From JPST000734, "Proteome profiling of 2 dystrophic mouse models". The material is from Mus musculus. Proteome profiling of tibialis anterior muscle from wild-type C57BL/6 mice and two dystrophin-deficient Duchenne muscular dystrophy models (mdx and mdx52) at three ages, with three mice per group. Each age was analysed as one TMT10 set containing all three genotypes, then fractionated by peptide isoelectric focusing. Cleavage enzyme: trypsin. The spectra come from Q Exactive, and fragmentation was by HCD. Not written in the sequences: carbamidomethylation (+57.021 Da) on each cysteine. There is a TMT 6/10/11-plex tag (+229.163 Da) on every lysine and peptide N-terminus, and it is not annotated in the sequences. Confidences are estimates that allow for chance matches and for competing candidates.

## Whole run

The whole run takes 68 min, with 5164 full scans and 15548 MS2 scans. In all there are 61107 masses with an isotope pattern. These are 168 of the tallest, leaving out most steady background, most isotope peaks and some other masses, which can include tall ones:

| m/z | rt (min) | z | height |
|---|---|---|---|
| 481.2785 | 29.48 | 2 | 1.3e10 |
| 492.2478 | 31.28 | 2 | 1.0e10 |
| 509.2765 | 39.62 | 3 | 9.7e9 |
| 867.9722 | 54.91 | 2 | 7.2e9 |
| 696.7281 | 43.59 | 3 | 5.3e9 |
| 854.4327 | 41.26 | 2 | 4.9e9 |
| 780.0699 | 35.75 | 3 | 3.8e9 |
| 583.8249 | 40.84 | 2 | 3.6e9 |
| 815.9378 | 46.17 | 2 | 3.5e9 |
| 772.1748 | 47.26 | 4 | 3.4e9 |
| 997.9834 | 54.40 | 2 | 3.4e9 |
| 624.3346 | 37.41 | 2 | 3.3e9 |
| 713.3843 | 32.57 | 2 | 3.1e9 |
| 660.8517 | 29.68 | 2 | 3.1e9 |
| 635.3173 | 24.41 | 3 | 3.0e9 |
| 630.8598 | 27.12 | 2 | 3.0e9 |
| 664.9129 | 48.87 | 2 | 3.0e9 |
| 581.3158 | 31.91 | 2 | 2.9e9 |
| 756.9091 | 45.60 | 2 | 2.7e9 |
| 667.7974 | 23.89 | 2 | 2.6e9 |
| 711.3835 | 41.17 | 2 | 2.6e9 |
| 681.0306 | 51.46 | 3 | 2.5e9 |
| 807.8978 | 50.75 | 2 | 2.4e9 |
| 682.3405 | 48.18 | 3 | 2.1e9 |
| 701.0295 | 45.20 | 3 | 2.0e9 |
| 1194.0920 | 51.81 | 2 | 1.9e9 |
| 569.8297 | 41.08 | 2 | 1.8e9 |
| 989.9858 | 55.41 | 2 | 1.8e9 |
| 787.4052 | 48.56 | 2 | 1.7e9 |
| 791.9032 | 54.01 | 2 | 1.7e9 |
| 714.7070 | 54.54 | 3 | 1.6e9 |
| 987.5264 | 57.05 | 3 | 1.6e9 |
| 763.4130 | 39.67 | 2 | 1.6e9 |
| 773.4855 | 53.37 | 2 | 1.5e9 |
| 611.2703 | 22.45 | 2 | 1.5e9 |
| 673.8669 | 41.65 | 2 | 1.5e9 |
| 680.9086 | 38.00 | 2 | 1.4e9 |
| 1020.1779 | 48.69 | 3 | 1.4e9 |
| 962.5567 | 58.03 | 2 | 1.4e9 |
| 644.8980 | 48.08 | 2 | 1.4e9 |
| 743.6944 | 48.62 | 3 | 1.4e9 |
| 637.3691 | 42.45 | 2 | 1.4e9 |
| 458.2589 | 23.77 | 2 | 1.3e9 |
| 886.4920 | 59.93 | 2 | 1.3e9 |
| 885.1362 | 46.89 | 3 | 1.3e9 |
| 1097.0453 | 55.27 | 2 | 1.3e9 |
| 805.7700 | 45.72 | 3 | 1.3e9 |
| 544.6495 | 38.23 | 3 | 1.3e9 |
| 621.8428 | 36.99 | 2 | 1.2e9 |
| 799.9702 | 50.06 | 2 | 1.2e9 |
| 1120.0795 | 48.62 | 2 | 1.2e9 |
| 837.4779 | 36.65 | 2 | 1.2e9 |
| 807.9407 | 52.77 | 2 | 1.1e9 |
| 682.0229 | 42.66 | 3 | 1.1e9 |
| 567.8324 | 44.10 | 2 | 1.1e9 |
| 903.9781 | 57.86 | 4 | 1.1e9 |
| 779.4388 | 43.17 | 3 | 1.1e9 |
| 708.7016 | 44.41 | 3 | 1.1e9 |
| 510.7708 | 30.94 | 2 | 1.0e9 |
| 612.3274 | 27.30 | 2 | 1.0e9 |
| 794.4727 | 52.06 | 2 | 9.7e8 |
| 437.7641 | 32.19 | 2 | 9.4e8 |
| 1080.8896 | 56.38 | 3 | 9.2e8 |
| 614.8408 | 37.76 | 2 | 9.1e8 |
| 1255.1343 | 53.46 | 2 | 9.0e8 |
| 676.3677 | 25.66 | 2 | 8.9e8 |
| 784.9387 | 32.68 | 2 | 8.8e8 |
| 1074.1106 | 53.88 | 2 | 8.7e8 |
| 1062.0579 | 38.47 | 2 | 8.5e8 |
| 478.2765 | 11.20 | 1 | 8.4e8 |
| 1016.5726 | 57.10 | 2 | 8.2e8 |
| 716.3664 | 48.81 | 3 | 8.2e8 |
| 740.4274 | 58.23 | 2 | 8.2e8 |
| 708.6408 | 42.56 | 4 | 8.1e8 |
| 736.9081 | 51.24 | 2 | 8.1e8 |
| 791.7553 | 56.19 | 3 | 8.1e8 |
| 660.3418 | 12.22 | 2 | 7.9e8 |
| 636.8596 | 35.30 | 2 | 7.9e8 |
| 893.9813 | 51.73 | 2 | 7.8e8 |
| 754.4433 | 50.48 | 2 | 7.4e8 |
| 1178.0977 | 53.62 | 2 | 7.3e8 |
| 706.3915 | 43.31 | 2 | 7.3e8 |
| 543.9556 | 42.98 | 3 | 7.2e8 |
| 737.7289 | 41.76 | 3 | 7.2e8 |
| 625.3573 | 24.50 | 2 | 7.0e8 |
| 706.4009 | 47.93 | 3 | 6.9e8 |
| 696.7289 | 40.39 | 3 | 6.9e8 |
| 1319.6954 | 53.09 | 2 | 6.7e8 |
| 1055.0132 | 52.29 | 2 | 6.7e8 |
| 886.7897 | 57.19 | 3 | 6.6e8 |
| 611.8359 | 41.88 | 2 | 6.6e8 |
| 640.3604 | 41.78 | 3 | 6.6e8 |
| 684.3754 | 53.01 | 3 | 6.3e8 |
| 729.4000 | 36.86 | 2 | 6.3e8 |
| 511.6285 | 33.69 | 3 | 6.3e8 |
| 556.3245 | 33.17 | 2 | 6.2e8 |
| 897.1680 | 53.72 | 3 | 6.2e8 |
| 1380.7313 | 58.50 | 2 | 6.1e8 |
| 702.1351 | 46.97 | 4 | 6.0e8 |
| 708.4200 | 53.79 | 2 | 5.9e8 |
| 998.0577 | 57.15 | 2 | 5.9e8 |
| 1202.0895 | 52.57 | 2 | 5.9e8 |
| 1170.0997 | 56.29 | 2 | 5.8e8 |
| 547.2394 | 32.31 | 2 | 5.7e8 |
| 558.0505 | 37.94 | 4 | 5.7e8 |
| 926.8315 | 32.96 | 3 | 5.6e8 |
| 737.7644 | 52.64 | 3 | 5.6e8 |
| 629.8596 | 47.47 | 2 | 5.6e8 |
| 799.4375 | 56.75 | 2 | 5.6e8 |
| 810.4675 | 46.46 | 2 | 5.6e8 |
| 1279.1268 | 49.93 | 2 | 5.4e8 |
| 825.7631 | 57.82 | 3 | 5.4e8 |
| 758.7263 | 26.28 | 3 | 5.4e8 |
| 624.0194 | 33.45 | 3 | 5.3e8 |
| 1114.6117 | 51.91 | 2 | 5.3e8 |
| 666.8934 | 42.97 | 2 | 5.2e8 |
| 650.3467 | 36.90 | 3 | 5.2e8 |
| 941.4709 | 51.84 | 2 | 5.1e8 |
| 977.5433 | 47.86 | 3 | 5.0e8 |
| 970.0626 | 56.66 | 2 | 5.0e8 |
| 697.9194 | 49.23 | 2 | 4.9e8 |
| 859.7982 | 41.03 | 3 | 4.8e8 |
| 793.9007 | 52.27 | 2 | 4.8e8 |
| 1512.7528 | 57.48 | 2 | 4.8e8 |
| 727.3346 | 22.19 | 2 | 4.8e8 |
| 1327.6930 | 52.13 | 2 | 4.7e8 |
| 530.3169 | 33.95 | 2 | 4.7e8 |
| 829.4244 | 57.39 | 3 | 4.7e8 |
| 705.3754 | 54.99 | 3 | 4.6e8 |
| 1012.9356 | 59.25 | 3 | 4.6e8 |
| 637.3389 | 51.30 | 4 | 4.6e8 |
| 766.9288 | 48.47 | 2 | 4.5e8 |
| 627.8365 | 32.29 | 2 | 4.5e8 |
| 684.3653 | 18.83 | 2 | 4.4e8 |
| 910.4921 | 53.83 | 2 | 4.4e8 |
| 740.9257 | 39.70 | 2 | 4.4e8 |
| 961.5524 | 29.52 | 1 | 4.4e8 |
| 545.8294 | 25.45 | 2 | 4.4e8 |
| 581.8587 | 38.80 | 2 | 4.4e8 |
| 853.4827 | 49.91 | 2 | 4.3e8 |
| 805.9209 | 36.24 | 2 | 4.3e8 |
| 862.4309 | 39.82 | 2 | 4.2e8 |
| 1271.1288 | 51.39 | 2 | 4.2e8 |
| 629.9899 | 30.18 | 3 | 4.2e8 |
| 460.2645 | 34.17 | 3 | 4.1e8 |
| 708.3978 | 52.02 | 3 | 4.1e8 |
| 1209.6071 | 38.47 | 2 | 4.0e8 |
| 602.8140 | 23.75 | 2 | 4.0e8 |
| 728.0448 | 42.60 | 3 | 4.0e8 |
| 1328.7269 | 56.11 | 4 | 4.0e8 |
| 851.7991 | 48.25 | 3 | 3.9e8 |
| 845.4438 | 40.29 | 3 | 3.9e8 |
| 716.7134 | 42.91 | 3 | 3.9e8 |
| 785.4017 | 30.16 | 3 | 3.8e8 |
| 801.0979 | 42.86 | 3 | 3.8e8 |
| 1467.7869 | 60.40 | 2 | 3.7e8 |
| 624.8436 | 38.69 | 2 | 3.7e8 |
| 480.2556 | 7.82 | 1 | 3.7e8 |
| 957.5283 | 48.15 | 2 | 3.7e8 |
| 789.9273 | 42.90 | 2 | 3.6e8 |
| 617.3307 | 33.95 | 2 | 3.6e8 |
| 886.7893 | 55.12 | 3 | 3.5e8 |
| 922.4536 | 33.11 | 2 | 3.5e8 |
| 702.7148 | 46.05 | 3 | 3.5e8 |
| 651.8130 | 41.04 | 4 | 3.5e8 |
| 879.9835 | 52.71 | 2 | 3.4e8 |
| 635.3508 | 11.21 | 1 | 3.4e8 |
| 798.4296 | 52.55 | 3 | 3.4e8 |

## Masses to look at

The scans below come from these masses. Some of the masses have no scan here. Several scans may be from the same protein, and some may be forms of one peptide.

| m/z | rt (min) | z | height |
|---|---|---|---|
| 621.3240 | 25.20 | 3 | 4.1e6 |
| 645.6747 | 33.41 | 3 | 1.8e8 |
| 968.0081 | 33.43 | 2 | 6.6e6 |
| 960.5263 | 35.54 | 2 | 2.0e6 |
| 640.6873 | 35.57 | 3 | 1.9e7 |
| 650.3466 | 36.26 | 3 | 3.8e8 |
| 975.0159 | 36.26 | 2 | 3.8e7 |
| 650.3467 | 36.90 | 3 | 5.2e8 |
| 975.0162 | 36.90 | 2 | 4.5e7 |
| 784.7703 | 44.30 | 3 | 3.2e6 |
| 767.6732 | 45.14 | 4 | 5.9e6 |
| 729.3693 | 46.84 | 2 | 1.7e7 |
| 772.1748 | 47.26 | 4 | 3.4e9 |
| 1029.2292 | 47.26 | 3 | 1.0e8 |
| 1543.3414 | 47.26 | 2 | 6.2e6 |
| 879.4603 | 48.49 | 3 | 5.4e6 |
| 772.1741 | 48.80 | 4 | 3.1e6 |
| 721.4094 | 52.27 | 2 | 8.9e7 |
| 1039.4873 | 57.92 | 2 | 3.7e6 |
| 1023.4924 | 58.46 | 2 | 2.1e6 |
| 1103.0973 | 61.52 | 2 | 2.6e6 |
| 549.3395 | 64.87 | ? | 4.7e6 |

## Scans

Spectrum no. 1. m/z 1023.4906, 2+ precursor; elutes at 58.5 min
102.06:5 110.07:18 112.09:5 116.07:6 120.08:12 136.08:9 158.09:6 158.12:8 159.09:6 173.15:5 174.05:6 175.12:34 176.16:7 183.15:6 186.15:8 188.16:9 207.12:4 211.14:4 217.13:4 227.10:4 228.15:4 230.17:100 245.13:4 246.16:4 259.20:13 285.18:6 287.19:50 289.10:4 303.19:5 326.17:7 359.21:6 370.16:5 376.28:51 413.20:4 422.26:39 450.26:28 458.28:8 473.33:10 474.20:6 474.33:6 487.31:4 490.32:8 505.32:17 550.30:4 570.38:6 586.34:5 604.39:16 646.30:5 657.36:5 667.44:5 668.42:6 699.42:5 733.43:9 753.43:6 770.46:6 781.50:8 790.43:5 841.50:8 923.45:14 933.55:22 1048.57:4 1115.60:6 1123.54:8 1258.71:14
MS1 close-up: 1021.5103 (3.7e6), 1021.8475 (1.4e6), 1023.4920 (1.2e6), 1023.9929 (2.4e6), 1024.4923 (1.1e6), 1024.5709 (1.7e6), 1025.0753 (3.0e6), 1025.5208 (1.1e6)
Likeliest peptide: GYPFNDVCQWFIDR
Match confidence: probable, 90%
From: Sarcalumenin (Srl, Q7TQ48)
Interpreted peaks:
- 175.12: y1
- 550.30: y4
- 1123.54: y8
- 287.19: b1
- 450.26: b2
- 923.45: b6
- 158.09: y1-NH3
- 259.20: a1
- 422.26: a2
- 474.20: int PFND
- 112.09: R-NH3 immonium
- 120.08: F immonium
- 136.08: Y immonium
- 159.09: W immonium
- 230.17: intact tag
Probable second peptide in the scan: VEQIAAIAQELNELDYHDAVNVNDR, 3+, precursor 1023.52. Ions: b2 458.28, b3 586.34, b4 699.42, b5 770.46, b6 841.50

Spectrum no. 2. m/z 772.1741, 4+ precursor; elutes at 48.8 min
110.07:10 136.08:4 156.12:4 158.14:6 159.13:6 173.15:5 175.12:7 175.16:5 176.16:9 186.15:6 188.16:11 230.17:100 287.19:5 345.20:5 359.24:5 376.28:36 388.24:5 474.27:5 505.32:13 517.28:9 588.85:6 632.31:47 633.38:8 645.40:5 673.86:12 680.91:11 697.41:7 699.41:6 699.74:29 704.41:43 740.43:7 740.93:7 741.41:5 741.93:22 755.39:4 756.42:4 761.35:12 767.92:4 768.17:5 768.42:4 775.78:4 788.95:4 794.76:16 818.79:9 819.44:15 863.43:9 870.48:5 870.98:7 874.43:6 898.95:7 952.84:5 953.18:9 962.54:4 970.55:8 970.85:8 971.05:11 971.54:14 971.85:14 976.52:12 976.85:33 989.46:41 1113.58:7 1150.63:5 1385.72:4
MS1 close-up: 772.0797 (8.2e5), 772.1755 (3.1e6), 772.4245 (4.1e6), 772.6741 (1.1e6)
Likeliest peptide: GTEDELDKYSEALKDAQEK
Match confidence: confident, 99%
From: Tropomyosin alpha-1 chain (Tpm1, P58771) (or a close relative)
Interpreted peaks:
- 376.28: y1
- 505.32: y2
- 633.38: y3
- 704.41: y4
- 819.44: y5
- 588.85: y6++
- 645.40: y7++
- 680.91: y8++
- 788.95: y10++
- 870.48: y11++
- 699.74: y12+++
- 775.78: y14+++
- 818.79: y15+++
- 287.19: b1
- 388.24: b2
- 517.28: b3
- 632.31: b4
- 761.35: b5
- 874.43: b6
- 989.46: b7
- 673.86: b8++
- 755.39: b9++
- 863.43: b11++
- 898.95: b12++
- 756.42: b14+++
- 794.76: b15+++
- 767.92: precursor-NH3++++
- 136.08: Y immonium
- 230.17: intact tag
- 768.17: precursor-NH3++++ iso1
- 768.42: precursor-NH3++++ iso2
- 870.98: y11++ iso1

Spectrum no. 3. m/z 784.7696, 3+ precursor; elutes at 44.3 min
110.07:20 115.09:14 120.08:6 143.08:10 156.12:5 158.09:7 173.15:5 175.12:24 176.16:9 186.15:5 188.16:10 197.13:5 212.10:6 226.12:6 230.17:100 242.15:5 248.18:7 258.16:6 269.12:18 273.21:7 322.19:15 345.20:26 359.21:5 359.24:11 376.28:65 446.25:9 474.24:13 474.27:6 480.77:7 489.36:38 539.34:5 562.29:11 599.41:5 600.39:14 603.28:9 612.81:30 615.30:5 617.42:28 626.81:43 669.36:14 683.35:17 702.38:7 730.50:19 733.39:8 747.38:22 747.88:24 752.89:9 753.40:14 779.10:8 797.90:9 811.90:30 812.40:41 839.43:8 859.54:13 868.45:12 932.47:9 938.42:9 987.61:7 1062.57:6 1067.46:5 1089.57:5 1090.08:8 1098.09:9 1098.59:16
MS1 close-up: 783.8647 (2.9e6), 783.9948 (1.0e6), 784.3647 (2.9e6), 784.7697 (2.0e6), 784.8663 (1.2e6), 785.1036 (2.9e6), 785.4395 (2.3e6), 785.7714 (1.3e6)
Likeliest peptide: DEEKM[Dioxidation]ELQEIQLK
Match confidence: possible, 45%
Runners-up: DEEKM[Dioxidation]EIQEIQLK [possible, 45%]
From: Tropomyosin alpha-1 chain (Tpm1, P58771) (or a close relative)
Interpreted peaks (first sequence):
- 376.28: y1
- 489.36: y2
- 617.42: y3
- 730.50: y4
- 859.54: y5
- 987.61: y6
- 345.20: b1
- 474.24: b2
- 603.28: b3
- 480.77: b4++
- 562.29: b5++
- 626.81: b6++
- 683.35: b7++
- 747.38: b8++
- 811.90: b9++
- 868.45: b10++
- 932.47: b11++
- 599.41: y3-H2O
- 600.39: y3-NH3
- 446.25: a2
- 779.10: precursor-NH3+++
- 242.15: int LQ
- 230.17: intact tag
- 747.88: b8++ iso1
- 812.40: b9++ iso1

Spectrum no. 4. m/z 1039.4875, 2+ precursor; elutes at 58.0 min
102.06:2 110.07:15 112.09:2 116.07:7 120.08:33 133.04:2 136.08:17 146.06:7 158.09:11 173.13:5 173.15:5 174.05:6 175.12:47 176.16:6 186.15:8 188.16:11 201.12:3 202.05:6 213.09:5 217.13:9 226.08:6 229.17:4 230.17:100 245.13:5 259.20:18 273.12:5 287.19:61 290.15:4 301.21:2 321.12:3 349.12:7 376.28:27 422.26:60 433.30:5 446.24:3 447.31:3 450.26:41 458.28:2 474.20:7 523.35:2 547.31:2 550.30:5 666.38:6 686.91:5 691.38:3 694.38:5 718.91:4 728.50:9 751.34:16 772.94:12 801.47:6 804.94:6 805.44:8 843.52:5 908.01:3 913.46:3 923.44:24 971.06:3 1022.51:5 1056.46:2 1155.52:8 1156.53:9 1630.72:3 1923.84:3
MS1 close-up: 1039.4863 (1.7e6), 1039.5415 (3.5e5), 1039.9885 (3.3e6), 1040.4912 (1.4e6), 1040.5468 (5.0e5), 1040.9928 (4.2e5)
Compared with scan 1, the neutral mass is about 31.99 Da heavier. Shared peaks include scan 1's b1, b2, b6, y1 and y4. Shifted by that mass: scan 1's y8 to 1155.52.
Likeliest peptide: GYPFNDVCQW[Dioxidation]FIDR
Match confidence: probable, 90%
From: Sarcalumenin (Srl, Q7TQ48)
Interpreted peaks:
- 175.12: y1
- 290.15: y2
- 550.30: y4
- 1056.46: y7
- 1155.52: y8
- 287.19: b1
- 450.26: b2
- 547.31: b3
- 694.38: b4
- 923.44: b6
- 1022.51: b7
- 158.09: y1-NH3
- 273.12: y2-NH3
- 751.34: y5-NH3
- 259.20: a1
- 422.26: a2
- 666.38: a4
- 217.13: int PF-CO
- 245.13: int PF
- 474.20: int PFND
- 112.09: R-NH3 immonium
- 120.08: F immonium
- 133.04: C(cam) immonium
- 136.08: Y immonium
- 230.17: intact tag
- 1156.53: y8 iso1

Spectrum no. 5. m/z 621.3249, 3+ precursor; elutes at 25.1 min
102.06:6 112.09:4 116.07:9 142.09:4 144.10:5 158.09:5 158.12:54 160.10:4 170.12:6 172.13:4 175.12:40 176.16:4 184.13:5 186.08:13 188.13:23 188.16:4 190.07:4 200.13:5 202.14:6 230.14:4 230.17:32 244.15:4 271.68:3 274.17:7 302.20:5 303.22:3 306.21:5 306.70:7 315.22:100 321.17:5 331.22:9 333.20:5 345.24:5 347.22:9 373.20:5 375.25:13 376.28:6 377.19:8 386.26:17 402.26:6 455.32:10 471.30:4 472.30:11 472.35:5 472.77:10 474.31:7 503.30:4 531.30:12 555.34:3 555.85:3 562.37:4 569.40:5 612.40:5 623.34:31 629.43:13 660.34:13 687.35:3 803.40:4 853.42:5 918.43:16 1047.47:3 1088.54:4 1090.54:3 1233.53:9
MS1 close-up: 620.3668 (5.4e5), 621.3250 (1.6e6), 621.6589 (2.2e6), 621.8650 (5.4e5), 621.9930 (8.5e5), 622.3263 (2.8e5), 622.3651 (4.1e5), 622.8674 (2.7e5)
Likeliest peptide: TAEEE[Methyl]DEADPKR
Match confidence: probable, 85%
From: Parathymosin (Ptms, Q9D0J8)
Interpreted peaks:
- 175.12: y1
- 629.43: y3
- 315.22: y3++
- 472.77: y6++
- 331.22: b1
- 402.26: b2
- 531.30: b3
- 660.34: b4
- 803.40: b5
- 918.43: b6
- 1047.47: b7
- 1233.53: b9
- 158.09: y1-NH3
- 612.40: y3-NH3
- 306.70: y3-NH3++
- 303.22: a1
- 503.30: a3
- 102.06: E immonium
- 112.09: R-NH3 immonium
- 230.17: intact tag

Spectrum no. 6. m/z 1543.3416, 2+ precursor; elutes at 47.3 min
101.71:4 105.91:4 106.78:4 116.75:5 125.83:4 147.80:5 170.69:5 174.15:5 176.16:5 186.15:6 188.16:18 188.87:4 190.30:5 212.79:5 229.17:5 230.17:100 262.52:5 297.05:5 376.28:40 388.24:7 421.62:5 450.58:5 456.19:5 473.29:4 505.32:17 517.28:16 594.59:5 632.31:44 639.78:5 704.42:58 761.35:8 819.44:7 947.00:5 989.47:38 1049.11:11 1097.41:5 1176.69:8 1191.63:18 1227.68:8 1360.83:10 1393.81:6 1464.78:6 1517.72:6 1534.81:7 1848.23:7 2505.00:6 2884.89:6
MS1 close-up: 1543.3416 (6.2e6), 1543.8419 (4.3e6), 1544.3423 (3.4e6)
The same neutral mass as scan 2, at another charge, but 2 min earlier. Shared peaks include scan 2's b3, b4, b5, b7, y1, y2, y4 and y5.
Likeliest peptide: GTEDELDKYSEALKDAQEK
Match confidence: confident, 99%
From: Tropomyosin alpha-1 chain (Tpm1, P58771) (or a close relative)
Interpreted peaks:
- 376.28: y1
- 505.32: y2
- 704.42: y4
- 819.44: y5
- 1176.69: y6
- 1360.83: y8
- 1049.11: y12++
- 1227.68: y15++
- 388.24: b2
- 517.28: b3
- 632.31: b4
- 761.35: b5
- 989.47: b7
- 1191.63: b15++
- 1534.81: precursor-NH3++
- 473.29: int DK
- 230.17: intact tag

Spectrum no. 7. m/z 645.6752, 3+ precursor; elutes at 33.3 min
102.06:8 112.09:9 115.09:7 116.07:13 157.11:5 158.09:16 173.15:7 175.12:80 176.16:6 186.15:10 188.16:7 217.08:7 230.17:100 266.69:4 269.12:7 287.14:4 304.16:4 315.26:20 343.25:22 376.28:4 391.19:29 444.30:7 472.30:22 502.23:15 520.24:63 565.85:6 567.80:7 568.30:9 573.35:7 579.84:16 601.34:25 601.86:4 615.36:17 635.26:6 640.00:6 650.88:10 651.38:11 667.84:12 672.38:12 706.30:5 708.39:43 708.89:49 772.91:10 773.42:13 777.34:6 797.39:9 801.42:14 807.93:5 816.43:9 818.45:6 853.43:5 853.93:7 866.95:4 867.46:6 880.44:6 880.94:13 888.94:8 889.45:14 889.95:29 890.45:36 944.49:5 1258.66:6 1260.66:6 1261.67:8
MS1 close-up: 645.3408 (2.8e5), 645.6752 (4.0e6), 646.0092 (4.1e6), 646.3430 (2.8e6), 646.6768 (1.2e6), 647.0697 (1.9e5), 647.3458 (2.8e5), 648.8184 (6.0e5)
Likeliest peptide: LEEAEKAADESER
Match confidence: confident, 99%
From: Tropomyosin alpha-1 chain (Tpm1, P58771) (or a close relative)
Interpreted peaks:
- 175.12: y1
- 304.16: y2
- 391.19: y3
- 520.24: y4
- 635.26: y5
- 706.30: y6
- 777.34: y7
- 567.80: y8++
- 667.84: y10++
- 343.25: b1
- 472.30: b2
- 601.34: b3
- 672.38: b4
- 801.42: b5
- 579.84: b6++
- 615.36: b7++
- 650.88: b8++
- 708.39: b9++
- 772.91: b10++
- 816.43: b11++
- 157.11: y1-H2O
- 158.09: y1-NH3
- 287.14: y2-NH3
- 502.23: y4-H2O
- 807.93: b11-NH3++
- 315.26: a1
- 444.30: a2
- 573.35: a3
- 640.00: precursor-NH3+++
- 217.08: int ES
- 102.06: E immonium
- 112.09: R-NH3 immonium
- 230.17: intact tag
- 568.30: y8++ iso1
- 651.38: b8++ iso1
- 708.89: b9++ iso1
- 773.42: b10++ iso1

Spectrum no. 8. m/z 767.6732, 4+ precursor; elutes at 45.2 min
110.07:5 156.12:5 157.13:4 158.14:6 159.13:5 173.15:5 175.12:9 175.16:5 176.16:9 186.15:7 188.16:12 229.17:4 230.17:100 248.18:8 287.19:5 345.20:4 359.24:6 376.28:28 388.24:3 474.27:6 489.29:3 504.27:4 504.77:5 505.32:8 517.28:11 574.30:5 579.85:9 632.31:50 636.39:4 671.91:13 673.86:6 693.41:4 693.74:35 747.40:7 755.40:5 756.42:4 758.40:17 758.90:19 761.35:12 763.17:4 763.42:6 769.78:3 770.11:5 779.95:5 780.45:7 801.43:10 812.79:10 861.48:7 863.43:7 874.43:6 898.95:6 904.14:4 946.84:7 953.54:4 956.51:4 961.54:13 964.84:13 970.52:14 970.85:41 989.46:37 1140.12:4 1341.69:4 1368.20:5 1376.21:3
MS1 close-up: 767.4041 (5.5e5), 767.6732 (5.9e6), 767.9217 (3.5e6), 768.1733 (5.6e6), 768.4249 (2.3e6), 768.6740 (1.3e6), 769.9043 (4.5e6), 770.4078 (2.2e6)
Relative to scan 2, this peptide measures about 18.00 Da lighter. Recurring here: that scan's b7, b8++, b9++, b11++, b12++, b14+++, y1 and y2. Moved by the same mass, divided by the ion's charge: scan 2's y5 to 801.43, y6++ to 579.85, y7++ to 636.39, y8++ to 671.91, y10++ to 779.95.
Likeliest peptide: GTEDELDKYSEALKD[Dehydrated]AQEK
Match confidence: probable, 85%
From: Tropomyosin alpha-1 chain (Tpm1, P58771) (or a close relative)
Interpreted peaks:
- 376.28: y1
- 505.32: y2
- 801.43: y5
- 579.85: y6++
- 636.39: y7++
- 671.91: y8++
- 779.95: y10++
- 861.48: y11++
- 693.74: y12+++
- 769.78: y14+++
- 812.79: y15+++
- 287.19: b1
- 388.24: b2
- 517.28: b3
- 632.31: b4
- 761.35: b5
- 874.43: b6
- 989.46: b7
- 673.86: b8++
- 755.40: b9++
- 863.43: b11++
- 898.95: b12++
- 756.42: b14+++
- 489.29: a3
- 763.17: precursor-H2O++++
- 763.42: precursor-NH3++++
- 230.17: intact tag
- 770.11: y14+++ iso1
- 780.45: y10++ iso1

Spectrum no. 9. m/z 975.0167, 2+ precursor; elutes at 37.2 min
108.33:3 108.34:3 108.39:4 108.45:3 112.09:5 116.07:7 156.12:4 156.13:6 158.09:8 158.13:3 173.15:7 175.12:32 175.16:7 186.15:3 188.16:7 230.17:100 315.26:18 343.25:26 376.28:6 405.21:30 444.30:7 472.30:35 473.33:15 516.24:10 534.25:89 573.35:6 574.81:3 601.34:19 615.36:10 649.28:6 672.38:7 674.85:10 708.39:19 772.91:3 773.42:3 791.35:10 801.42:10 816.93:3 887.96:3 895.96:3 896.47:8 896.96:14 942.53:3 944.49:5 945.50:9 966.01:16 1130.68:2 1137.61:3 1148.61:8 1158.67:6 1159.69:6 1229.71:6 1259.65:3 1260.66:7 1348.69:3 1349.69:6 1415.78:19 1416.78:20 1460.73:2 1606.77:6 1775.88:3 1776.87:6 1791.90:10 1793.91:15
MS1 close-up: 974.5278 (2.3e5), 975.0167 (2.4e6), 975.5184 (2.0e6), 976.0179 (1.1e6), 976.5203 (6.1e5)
Compared with scan 7, this peptide measures about 14.02 Da heavier. The peaks in common include scan 7's b2, b3, b4, b5, b7++, b9++, b10++ and y1. Moved by the same mass, divided by the ion's charge: that scan's y3 to 405.21, y4 to 534.25, y5 to 649.28, y7 to 791.35, y8++ to 574.81.
Likeliest peptide: LEEAEKAADESE[Methyl]R
Match confidence: probable, 85%
From: Tropomyosin alpha-1 chain (Tpm1, P58771) (or a close relative)
Interpreted peaks:
- 175.12: y1
- 405.21: y3
- 534.25: y4
- 649.28: y5
- 791.35: y7
- 1148.61: y8
- 574.81: y8++
- 1348.69: y10
- 674.85: y10++
- 1606.77: y12
- 343.25: b1
- 472.30: b2
- 601.34: b3
- 672.38: b4
- 801.42: b5
- 1158.67: b6
- 1229.71: b7
- 615.36: b7++
- 1415.78: b9
- 708.39: b9++
- 772.91: b10++
- 887.96: b12++
- 158.09: y1-NH3
- 516.24: y4-H2O
- 1259.65: y9-H2O
- 315.26: a1
- 444.30: a2
- 573.35: a3
- 773.42: a5
- 1130.68: a6
- 966.01: precursor-H2O++
- 112.09: R-NH3 immonium
- 230.17: intact tag
- 1159.69: b6 iso1
- 1416.78: b9 iso1

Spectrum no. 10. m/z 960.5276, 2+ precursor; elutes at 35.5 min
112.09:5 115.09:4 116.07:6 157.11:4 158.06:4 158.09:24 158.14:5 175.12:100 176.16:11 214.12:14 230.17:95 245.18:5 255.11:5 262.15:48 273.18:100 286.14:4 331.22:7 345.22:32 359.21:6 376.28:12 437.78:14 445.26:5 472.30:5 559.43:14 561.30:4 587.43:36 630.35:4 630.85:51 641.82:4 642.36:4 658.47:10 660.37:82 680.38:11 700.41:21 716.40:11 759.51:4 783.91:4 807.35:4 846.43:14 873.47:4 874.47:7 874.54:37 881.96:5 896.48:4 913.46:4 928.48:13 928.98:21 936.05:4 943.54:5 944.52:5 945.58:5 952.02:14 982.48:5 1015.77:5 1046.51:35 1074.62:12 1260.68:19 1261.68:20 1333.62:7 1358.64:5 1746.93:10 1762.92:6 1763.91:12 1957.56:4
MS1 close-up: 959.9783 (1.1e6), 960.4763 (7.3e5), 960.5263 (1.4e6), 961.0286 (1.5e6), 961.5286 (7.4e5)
Likeliest peptide: KATDAEADVASLN[Deamidated]R
Match confidence: probable, 95%
From: Tropomyosin alpha-1 chain (Tpm1, P58771) (or a close relative)
Interpreted peaks:
- 175.12: y1
- 561.30: y5
- 660.37: y6
- 846.43: y8
- 1046.51: y10
- 1333.62: y13
- 587.43: b1
- 658.47: b2
- 759.51: b3
- 874.54: b4
- 945.58: b5
- 1074.62: b6
- 1260.68: b8
- 630.85: b8++
- 680.38: b9++
- 873.47: b13++
- 157.11: y1-H2O
- 158.09: y1-NH3
- 642.36: y6-H2O
- 559.43: a1
- 952.02: precursor-NH3++
- 286.14: int ADV
- 112.09: R-NH3 immonium
- 230.17: intact tag
- 1261.68: b8 iso1

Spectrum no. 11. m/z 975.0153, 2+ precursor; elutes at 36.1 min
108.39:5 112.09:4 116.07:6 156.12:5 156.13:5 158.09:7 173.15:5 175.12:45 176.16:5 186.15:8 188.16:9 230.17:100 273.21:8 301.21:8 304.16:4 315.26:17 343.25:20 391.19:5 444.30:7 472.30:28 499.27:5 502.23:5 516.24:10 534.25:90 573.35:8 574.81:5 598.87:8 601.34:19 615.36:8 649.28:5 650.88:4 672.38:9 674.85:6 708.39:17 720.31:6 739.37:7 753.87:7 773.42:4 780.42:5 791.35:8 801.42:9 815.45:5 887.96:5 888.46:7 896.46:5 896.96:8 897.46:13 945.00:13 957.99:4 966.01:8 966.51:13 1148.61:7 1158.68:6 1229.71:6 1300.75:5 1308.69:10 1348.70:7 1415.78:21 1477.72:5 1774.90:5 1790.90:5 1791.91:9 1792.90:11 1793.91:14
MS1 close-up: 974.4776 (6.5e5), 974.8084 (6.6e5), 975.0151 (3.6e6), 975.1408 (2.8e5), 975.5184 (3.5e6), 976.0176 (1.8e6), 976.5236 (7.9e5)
The same precursor as scan 9. A modification may sit on another residue here, which would move the fragments between the two sites. Shared peaks include that scan's y1, y4, y5, y7, y8, y8++, y10 and y10++.
Likeliest peptide: LEEAEKAADE[Methyl]SER
Match confidence: probable, 90%
From: Tropomyosin alpha-1 chain (Tpm1, P58771) (or a close relative)
Interpreted peaks:
- 175.12: y1
- 304.16: y2
- 391.19: y3
- 534.25: y4
- 649.28: y5
- 720.31: y6
- 791.35: y7
- 1148.61: y8
- 574.81: y8++
- 1348.70: y10
- 674.85: y10++
- 1477.72: y11
- 739.37: y11++
- 343.25: b1
- 472.30: b2
- 601.34: b3
- 672.38: b4
- 801.42: b5
- 1158.68: b6
- 1229.71: b7
- 615.36: b7++
- 1300.75: b8
- 650.88: b8++
- 1415.78: b9
- 708.39: b9++
- 1774.90: b12
- 887.96: b12++
- 158.09: y1-NH3
- 516.24: y4-H2O
- 315.26: a1
- 444.30: a2
- 573.35: a3
- 773.42: a5
- 966.01: precursor-H2O++
- 966.51: precursor-NH3++
- 112.09: R-NH3 immonium
- 230.17: intact tag
- 888.46: b12++ iso1

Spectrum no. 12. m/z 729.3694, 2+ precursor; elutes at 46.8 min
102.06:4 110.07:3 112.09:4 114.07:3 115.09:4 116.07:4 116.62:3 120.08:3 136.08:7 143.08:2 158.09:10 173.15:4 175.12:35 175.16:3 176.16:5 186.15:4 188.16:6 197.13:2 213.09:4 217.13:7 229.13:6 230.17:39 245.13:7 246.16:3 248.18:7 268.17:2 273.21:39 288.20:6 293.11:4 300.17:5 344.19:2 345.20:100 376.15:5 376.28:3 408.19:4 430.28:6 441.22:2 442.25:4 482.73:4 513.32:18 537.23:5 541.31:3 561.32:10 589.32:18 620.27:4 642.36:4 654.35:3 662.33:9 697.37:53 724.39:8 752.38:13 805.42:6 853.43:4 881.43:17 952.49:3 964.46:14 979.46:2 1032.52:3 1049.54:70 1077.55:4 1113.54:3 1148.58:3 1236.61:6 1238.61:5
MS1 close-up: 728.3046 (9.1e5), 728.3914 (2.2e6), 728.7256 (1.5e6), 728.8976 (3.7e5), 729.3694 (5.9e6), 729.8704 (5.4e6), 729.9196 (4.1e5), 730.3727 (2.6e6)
Likeliest peptide: DPFYEM[Oxidation]LAAR
Match confidence: confident, 99%
From: Cytohesin-1 (Cyth1, Q9QX11) (or a close relative)
Interpreted peaks:
- 175.12: y1
- 246.16: y2
- 430.28: y4
- 1113.54: y9
- 345.20: b1
- 442.25: b2
- 589.32: b3
- 752.38: b4
- 881.43: b5
- 158.09: y1-NH3
- 229.13: y2-NH3
- 300.17: y3-NH3
- 513.32: y5-CH4SO
- 642.36: y6-CH4SO
- 805.42: y7-CH4SO
- 952.49: y8-CH4SO
- 1049.54: y9-CH4SO
- 964.46: b6-CH4SO
- 1077.55: b7-CH4SO
- 1148.58: b8-CH4SO
- 561.32: a3
- 724.39: a4
- 853.43: a5
- 697.37: precursor-CH4SO++
- 408.19: int PFY
- 537.23: int PFYE
- 102.06: E immonium
- 112.09: R-NH3 immonium
- 120.08: F immonium
- 136.08: Y immonium
- 230.17: intact tag

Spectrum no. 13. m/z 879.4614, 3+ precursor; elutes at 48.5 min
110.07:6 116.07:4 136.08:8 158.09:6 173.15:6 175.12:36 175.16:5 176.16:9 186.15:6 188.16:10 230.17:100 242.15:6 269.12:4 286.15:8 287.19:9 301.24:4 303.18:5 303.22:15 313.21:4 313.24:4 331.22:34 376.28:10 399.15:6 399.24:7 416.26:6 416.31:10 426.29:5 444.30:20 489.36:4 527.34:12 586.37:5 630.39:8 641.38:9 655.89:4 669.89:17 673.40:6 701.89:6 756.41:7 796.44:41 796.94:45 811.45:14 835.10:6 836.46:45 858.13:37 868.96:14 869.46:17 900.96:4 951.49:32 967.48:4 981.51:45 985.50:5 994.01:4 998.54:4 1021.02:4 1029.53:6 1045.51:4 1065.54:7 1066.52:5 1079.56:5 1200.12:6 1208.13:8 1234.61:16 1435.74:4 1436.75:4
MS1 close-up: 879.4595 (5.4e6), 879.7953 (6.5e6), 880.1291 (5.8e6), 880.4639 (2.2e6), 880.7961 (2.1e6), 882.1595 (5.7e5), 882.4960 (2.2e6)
Likeliest peptide: TLM[Oxidation]LN[Ammonia-loss]EDKPADDYSAVLQR
Match confidence: likely, 70%
From: Sarcalumenin (Srl, Q7TQ48), if the peptide is right
Interpreted peaks:
- 175.12: y1
- 303.18: y2
- 416.26: y3
- 586.37: y5
- 673.40: y6
- 836.46: y7
- 951.49: y8
- 1066.52: y9
- 1234.61: y11
- 796.44: y12++
- 331.22: b1
- 444.30: b2
- 1045.51: b7
- 701.89: b8++
- 900.96: b12++
- 158.09: y1-NH3
- 286.15: y2-NH3
- 399.24: y3-NH3
- 426.29: b2-H2O
- 527.34: b3-CH4SO
- 981.51: b7-CH4SO
- 303.22: a1
- 416.31: a2
- 858.13: precursor-CH4SO+++
- 399.15: int PADD
- 641.38: int DKPA
- 136.08: Y immonium
- 230.17: intact tag
- 796.94: y12++ iso1

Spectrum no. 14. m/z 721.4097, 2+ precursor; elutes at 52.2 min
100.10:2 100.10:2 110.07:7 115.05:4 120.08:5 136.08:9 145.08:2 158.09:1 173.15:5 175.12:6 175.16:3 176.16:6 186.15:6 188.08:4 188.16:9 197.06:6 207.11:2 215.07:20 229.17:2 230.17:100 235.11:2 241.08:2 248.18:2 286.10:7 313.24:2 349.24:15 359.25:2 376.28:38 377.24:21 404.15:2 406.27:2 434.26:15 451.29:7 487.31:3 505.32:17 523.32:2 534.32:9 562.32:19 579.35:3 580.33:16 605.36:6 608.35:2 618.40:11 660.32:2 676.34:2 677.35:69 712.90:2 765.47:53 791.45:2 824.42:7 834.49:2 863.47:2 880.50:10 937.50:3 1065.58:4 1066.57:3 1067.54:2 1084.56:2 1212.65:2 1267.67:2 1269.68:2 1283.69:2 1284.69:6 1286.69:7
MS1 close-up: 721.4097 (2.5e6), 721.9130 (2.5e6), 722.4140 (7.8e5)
Likeliest peptide: FGQN[Deamidated]FLEK
Match confidence: confident, 99%
From: Sarcalumenin (Srl, Q7TQ48)
Interpreted peaks:
- 376.28: y1
- 505.32: y2
- 618.40: y3
- 765.47: y4
- 880.50: y5
- 1065.58: y7
- 377.24: b1
- 434.26: b2
- 562.32: b3
- 677.35: b4
- 824.42: b5
- 937.50: b6
- 359.25: y1-NH3
- 487.31: y2-H2O
- 863.47: y5-NH3
- 660.32: b4-NH3
- 349.24: a1
- 406.27: a2
- 534.32: a3
- 712.90: precursor-NH3++
- 120.08: F immonium
- 230.17: intact tag

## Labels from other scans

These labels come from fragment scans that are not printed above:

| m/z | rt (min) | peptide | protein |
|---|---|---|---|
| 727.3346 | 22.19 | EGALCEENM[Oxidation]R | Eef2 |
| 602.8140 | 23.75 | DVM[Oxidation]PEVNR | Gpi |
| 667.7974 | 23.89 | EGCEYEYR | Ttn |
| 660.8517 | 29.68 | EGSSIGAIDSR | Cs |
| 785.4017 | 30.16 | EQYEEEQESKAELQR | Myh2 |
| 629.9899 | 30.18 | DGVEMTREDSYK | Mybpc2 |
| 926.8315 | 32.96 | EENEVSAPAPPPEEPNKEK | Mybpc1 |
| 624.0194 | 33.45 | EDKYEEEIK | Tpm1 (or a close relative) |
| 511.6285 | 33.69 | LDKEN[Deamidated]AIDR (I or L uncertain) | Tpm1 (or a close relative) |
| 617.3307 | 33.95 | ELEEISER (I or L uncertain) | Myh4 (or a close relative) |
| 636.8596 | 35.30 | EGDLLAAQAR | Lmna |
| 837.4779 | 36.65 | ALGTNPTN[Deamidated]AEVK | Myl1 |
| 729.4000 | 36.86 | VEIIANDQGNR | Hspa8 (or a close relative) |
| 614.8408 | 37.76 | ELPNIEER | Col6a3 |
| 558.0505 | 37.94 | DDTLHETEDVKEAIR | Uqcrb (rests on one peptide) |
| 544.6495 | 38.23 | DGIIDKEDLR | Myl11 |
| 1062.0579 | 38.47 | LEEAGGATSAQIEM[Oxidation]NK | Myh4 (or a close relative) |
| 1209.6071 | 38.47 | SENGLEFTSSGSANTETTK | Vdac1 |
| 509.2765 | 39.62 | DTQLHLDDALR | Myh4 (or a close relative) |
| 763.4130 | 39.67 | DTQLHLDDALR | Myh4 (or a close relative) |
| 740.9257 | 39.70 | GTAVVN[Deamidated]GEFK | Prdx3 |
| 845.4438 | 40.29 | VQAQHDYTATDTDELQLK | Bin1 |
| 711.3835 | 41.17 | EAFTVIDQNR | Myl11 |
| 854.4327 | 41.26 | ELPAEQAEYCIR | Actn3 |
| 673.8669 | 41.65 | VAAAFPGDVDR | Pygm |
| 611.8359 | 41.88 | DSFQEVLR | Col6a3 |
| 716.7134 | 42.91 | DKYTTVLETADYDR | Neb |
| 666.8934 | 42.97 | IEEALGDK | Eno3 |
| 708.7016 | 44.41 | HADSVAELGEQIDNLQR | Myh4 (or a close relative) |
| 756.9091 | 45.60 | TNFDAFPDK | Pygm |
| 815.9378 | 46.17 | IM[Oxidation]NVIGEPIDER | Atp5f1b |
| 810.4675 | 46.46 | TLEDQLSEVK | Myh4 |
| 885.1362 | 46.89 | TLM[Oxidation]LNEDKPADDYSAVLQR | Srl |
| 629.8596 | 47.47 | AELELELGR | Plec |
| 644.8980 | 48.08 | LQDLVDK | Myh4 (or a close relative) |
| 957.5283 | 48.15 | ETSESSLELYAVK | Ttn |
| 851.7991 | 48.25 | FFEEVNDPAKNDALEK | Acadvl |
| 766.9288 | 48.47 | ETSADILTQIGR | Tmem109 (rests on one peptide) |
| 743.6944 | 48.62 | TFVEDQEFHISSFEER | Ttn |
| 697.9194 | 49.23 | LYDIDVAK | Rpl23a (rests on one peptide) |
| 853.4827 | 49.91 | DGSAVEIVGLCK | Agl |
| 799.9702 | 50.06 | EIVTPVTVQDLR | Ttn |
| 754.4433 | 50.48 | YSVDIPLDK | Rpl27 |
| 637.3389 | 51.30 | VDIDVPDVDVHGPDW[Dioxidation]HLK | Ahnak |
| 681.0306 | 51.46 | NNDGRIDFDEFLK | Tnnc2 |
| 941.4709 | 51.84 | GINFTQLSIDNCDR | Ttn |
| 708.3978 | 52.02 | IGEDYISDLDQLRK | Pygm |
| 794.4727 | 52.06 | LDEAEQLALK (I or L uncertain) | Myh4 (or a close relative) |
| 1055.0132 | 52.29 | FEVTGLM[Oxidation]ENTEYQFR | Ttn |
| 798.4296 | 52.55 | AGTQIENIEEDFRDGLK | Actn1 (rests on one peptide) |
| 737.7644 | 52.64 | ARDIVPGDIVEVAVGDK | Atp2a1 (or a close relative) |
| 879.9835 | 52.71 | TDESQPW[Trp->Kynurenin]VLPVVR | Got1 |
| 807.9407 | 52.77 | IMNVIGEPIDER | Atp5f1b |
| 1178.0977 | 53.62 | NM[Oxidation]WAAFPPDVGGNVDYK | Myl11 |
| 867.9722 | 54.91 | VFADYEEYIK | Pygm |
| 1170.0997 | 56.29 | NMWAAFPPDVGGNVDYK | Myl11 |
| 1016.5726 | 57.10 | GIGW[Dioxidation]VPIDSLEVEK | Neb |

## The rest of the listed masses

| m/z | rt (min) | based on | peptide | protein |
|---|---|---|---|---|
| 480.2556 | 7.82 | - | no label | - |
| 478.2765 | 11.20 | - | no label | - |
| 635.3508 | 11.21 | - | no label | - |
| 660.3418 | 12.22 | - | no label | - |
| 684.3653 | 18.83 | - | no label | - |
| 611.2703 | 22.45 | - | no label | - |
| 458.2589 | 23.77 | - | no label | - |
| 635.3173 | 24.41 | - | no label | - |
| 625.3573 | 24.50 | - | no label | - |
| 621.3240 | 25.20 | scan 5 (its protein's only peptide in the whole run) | TAEEE[Methyl]DEADPKR | Ptms (rests on one peptide) |
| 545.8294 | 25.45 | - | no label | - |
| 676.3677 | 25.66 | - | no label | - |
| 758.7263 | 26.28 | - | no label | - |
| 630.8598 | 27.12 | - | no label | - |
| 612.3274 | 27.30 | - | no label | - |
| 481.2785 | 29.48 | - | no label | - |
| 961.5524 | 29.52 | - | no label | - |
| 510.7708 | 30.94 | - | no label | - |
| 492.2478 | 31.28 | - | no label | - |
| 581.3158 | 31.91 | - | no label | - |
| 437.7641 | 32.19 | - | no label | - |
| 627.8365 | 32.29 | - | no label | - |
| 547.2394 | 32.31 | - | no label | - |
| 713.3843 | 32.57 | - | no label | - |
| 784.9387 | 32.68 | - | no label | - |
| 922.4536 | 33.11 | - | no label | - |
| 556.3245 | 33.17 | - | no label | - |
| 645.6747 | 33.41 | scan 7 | LEEAEKAADESER | Tpm1 (or a close relative) |
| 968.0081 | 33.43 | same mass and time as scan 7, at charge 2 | LEEAEKAADESER | Tpm1 (or a close relative) |
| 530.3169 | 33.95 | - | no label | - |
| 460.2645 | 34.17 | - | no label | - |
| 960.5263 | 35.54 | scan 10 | KATDAEADVASLN[Deamidated]R | Tpm1 (or a close relative) |
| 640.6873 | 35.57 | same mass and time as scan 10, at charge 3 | KATDAEADVASLN[Deamidated]R | Tpm1 (or a close relative) |
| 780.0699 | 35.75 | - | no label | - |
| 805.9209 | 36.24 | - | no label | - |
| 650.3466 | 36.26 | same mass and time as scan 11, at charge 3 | LEEAEKAADE[Methyl]SER | Tpm1 (or a close relative) |
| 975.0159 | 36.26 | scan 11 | LEEAEKAADE[Methyl]SER | Tpm1 (or a close relative) |
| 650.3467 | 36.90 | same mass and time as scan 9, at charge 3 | LEEAEKAADESE[Methyl]R | Tpm1 (or a close relative) |
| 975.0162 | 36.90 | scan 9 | LEEAEKAADESE[Methyl]R | Tpm1 (or a close relative) |
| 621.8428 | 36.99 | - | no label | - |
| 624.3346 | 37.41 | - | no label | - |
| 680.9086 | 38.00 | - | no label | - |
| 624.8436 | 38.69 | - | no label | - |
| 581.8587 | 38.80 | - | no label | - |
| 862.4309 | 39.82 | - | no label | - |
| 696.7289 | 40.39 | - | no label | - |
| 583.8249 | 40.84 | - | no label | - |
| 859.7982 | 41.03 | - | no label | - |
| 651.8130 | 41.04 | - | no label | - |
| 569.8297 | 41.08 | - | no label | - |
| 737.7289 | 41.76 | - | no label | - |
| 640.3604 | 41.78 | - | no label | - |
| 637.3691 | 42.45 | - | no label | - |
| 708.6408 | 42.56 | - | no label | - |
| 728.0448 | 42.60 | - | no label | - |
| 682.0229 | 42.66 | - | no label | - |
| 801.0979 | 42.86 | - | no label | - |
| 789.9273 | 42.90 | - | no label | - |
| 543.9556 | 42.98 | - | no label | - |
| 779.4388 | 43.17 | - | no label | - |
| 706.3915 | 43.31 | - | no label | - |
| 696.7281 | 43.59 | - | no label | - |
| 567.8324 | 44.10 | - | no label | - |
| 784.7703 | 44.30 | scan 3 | DEEKM[Dioxidation]ELQEIQLK (I or L uncertain) | Tpm1 (or a close relative) |
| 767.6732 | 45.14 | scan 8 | GTEDELDKYSEALKD[Dehydrated]AQEK | Tpm1 (or a close relative) |
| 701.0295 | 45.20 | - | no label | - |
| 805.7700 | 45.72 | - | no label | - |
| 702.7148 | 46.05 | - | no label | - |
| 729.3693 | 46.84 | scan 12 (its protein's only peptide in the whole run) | DPFYEM[Oxidation]LAAR | Cyth1 (or a close relative) (rests on one peptide) |
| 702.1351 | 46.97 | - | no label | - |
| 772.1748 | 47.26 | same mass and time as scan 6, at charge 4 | GTEDELDKYSEALKDAQEK | Tpm1 (or a close relative) |
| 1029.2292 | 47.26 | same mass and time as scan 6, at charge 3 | GTEDELDKYSEALKDAQEK | Tpm1 (or a close relative) |
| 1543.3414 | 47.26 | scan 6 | GTEDELDKYSEALKDAQEK | Tpm1 (or a close relative) |
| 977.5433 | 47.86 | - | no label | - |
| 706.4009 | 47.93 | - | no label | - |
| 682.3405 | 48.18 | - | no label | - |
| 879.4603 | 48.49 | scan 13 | TLM[Oxidation]LN[Ammonia-loss]EDKPADDYSAVLQR (uncertain) | Srl, if the peptide is right |
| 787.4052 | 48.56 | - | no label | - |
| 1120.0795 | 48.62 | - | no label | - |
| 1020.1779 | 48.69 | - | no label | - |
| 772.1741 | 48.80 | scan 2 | GTEDELDKYSEALKDAQEK | Tpm1 (or a close relative) |
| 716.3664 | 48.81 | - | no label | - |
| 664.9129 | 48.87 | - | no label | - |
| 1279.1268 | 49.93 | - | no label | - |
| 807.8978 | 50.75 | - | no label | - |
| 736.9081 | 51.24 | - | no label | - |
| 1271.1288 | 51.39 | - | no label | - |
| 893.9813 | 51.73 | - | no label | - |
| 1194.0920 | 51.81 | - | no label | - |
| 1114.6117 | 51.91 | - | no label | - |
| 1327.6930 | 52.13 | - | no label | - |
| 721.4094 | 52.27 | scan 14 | FGQN[Deamidated]FLEK | Srl |
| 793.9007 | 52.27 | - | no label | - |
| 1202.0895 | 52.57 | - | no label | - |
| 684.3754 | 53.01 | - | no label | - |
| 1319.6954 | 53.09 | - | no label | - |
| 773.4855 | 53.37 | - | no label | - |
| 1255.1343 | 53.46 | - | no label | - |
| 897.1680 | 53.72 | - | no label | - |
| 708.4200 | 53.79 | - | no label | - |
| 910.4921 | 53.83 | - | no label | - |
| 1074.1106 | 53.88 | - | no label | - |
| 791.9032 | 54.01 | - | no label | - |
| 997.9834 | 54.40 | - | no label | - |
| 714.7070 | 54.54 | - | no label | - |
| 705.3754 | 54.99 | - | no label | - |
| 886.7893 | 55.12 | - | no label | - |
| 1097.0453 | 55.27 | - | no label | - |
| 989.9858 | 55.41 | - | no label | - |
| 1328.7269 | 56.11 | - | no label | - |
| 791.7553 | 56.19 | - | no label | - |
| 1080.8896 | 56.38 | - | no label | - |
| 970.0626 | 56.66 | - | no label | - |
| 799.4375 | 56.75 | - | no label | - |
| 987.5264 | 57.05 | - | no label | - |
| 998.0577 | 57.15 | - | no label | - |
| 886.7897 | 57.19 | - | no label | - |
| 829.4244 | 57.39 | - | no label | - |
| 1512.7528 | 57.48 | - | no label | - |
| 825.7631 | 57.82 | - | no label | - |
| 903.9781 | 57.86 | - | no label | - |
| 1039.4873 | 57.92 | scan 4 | GYPFNDVCQW[Dioxidation]FIDR | Srl |
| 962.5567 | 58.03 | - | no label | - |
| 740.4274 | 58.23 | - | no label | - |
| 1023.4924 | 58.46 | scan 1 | GYPFNDVCQWFIDR | Srl |
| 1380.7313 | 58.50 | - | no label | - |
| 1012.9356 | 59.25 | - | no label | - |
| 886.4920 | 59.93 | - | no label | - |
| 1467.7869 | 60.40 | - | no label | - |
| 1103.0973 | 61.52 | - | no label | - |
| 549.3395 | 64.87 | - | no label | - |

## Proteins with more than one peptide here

- Scans 1, 4 and 14: 2 peptides of Sarcalumenin (Srl, Q7TQ48). These scans cover residues 164-171 and 203-216 of its 472 residues. Scan 13 may belong here too.
- Scans 2, 3, 6, 7, 8, 9, 10 and 11: 4 peptides of Tropomyosin alpha-1 chain (Tpm1, P58771). These scans cover residues 52-70, 77-90, 113-125 and 137-149 of its 284 residues. Each could also come from a close relative.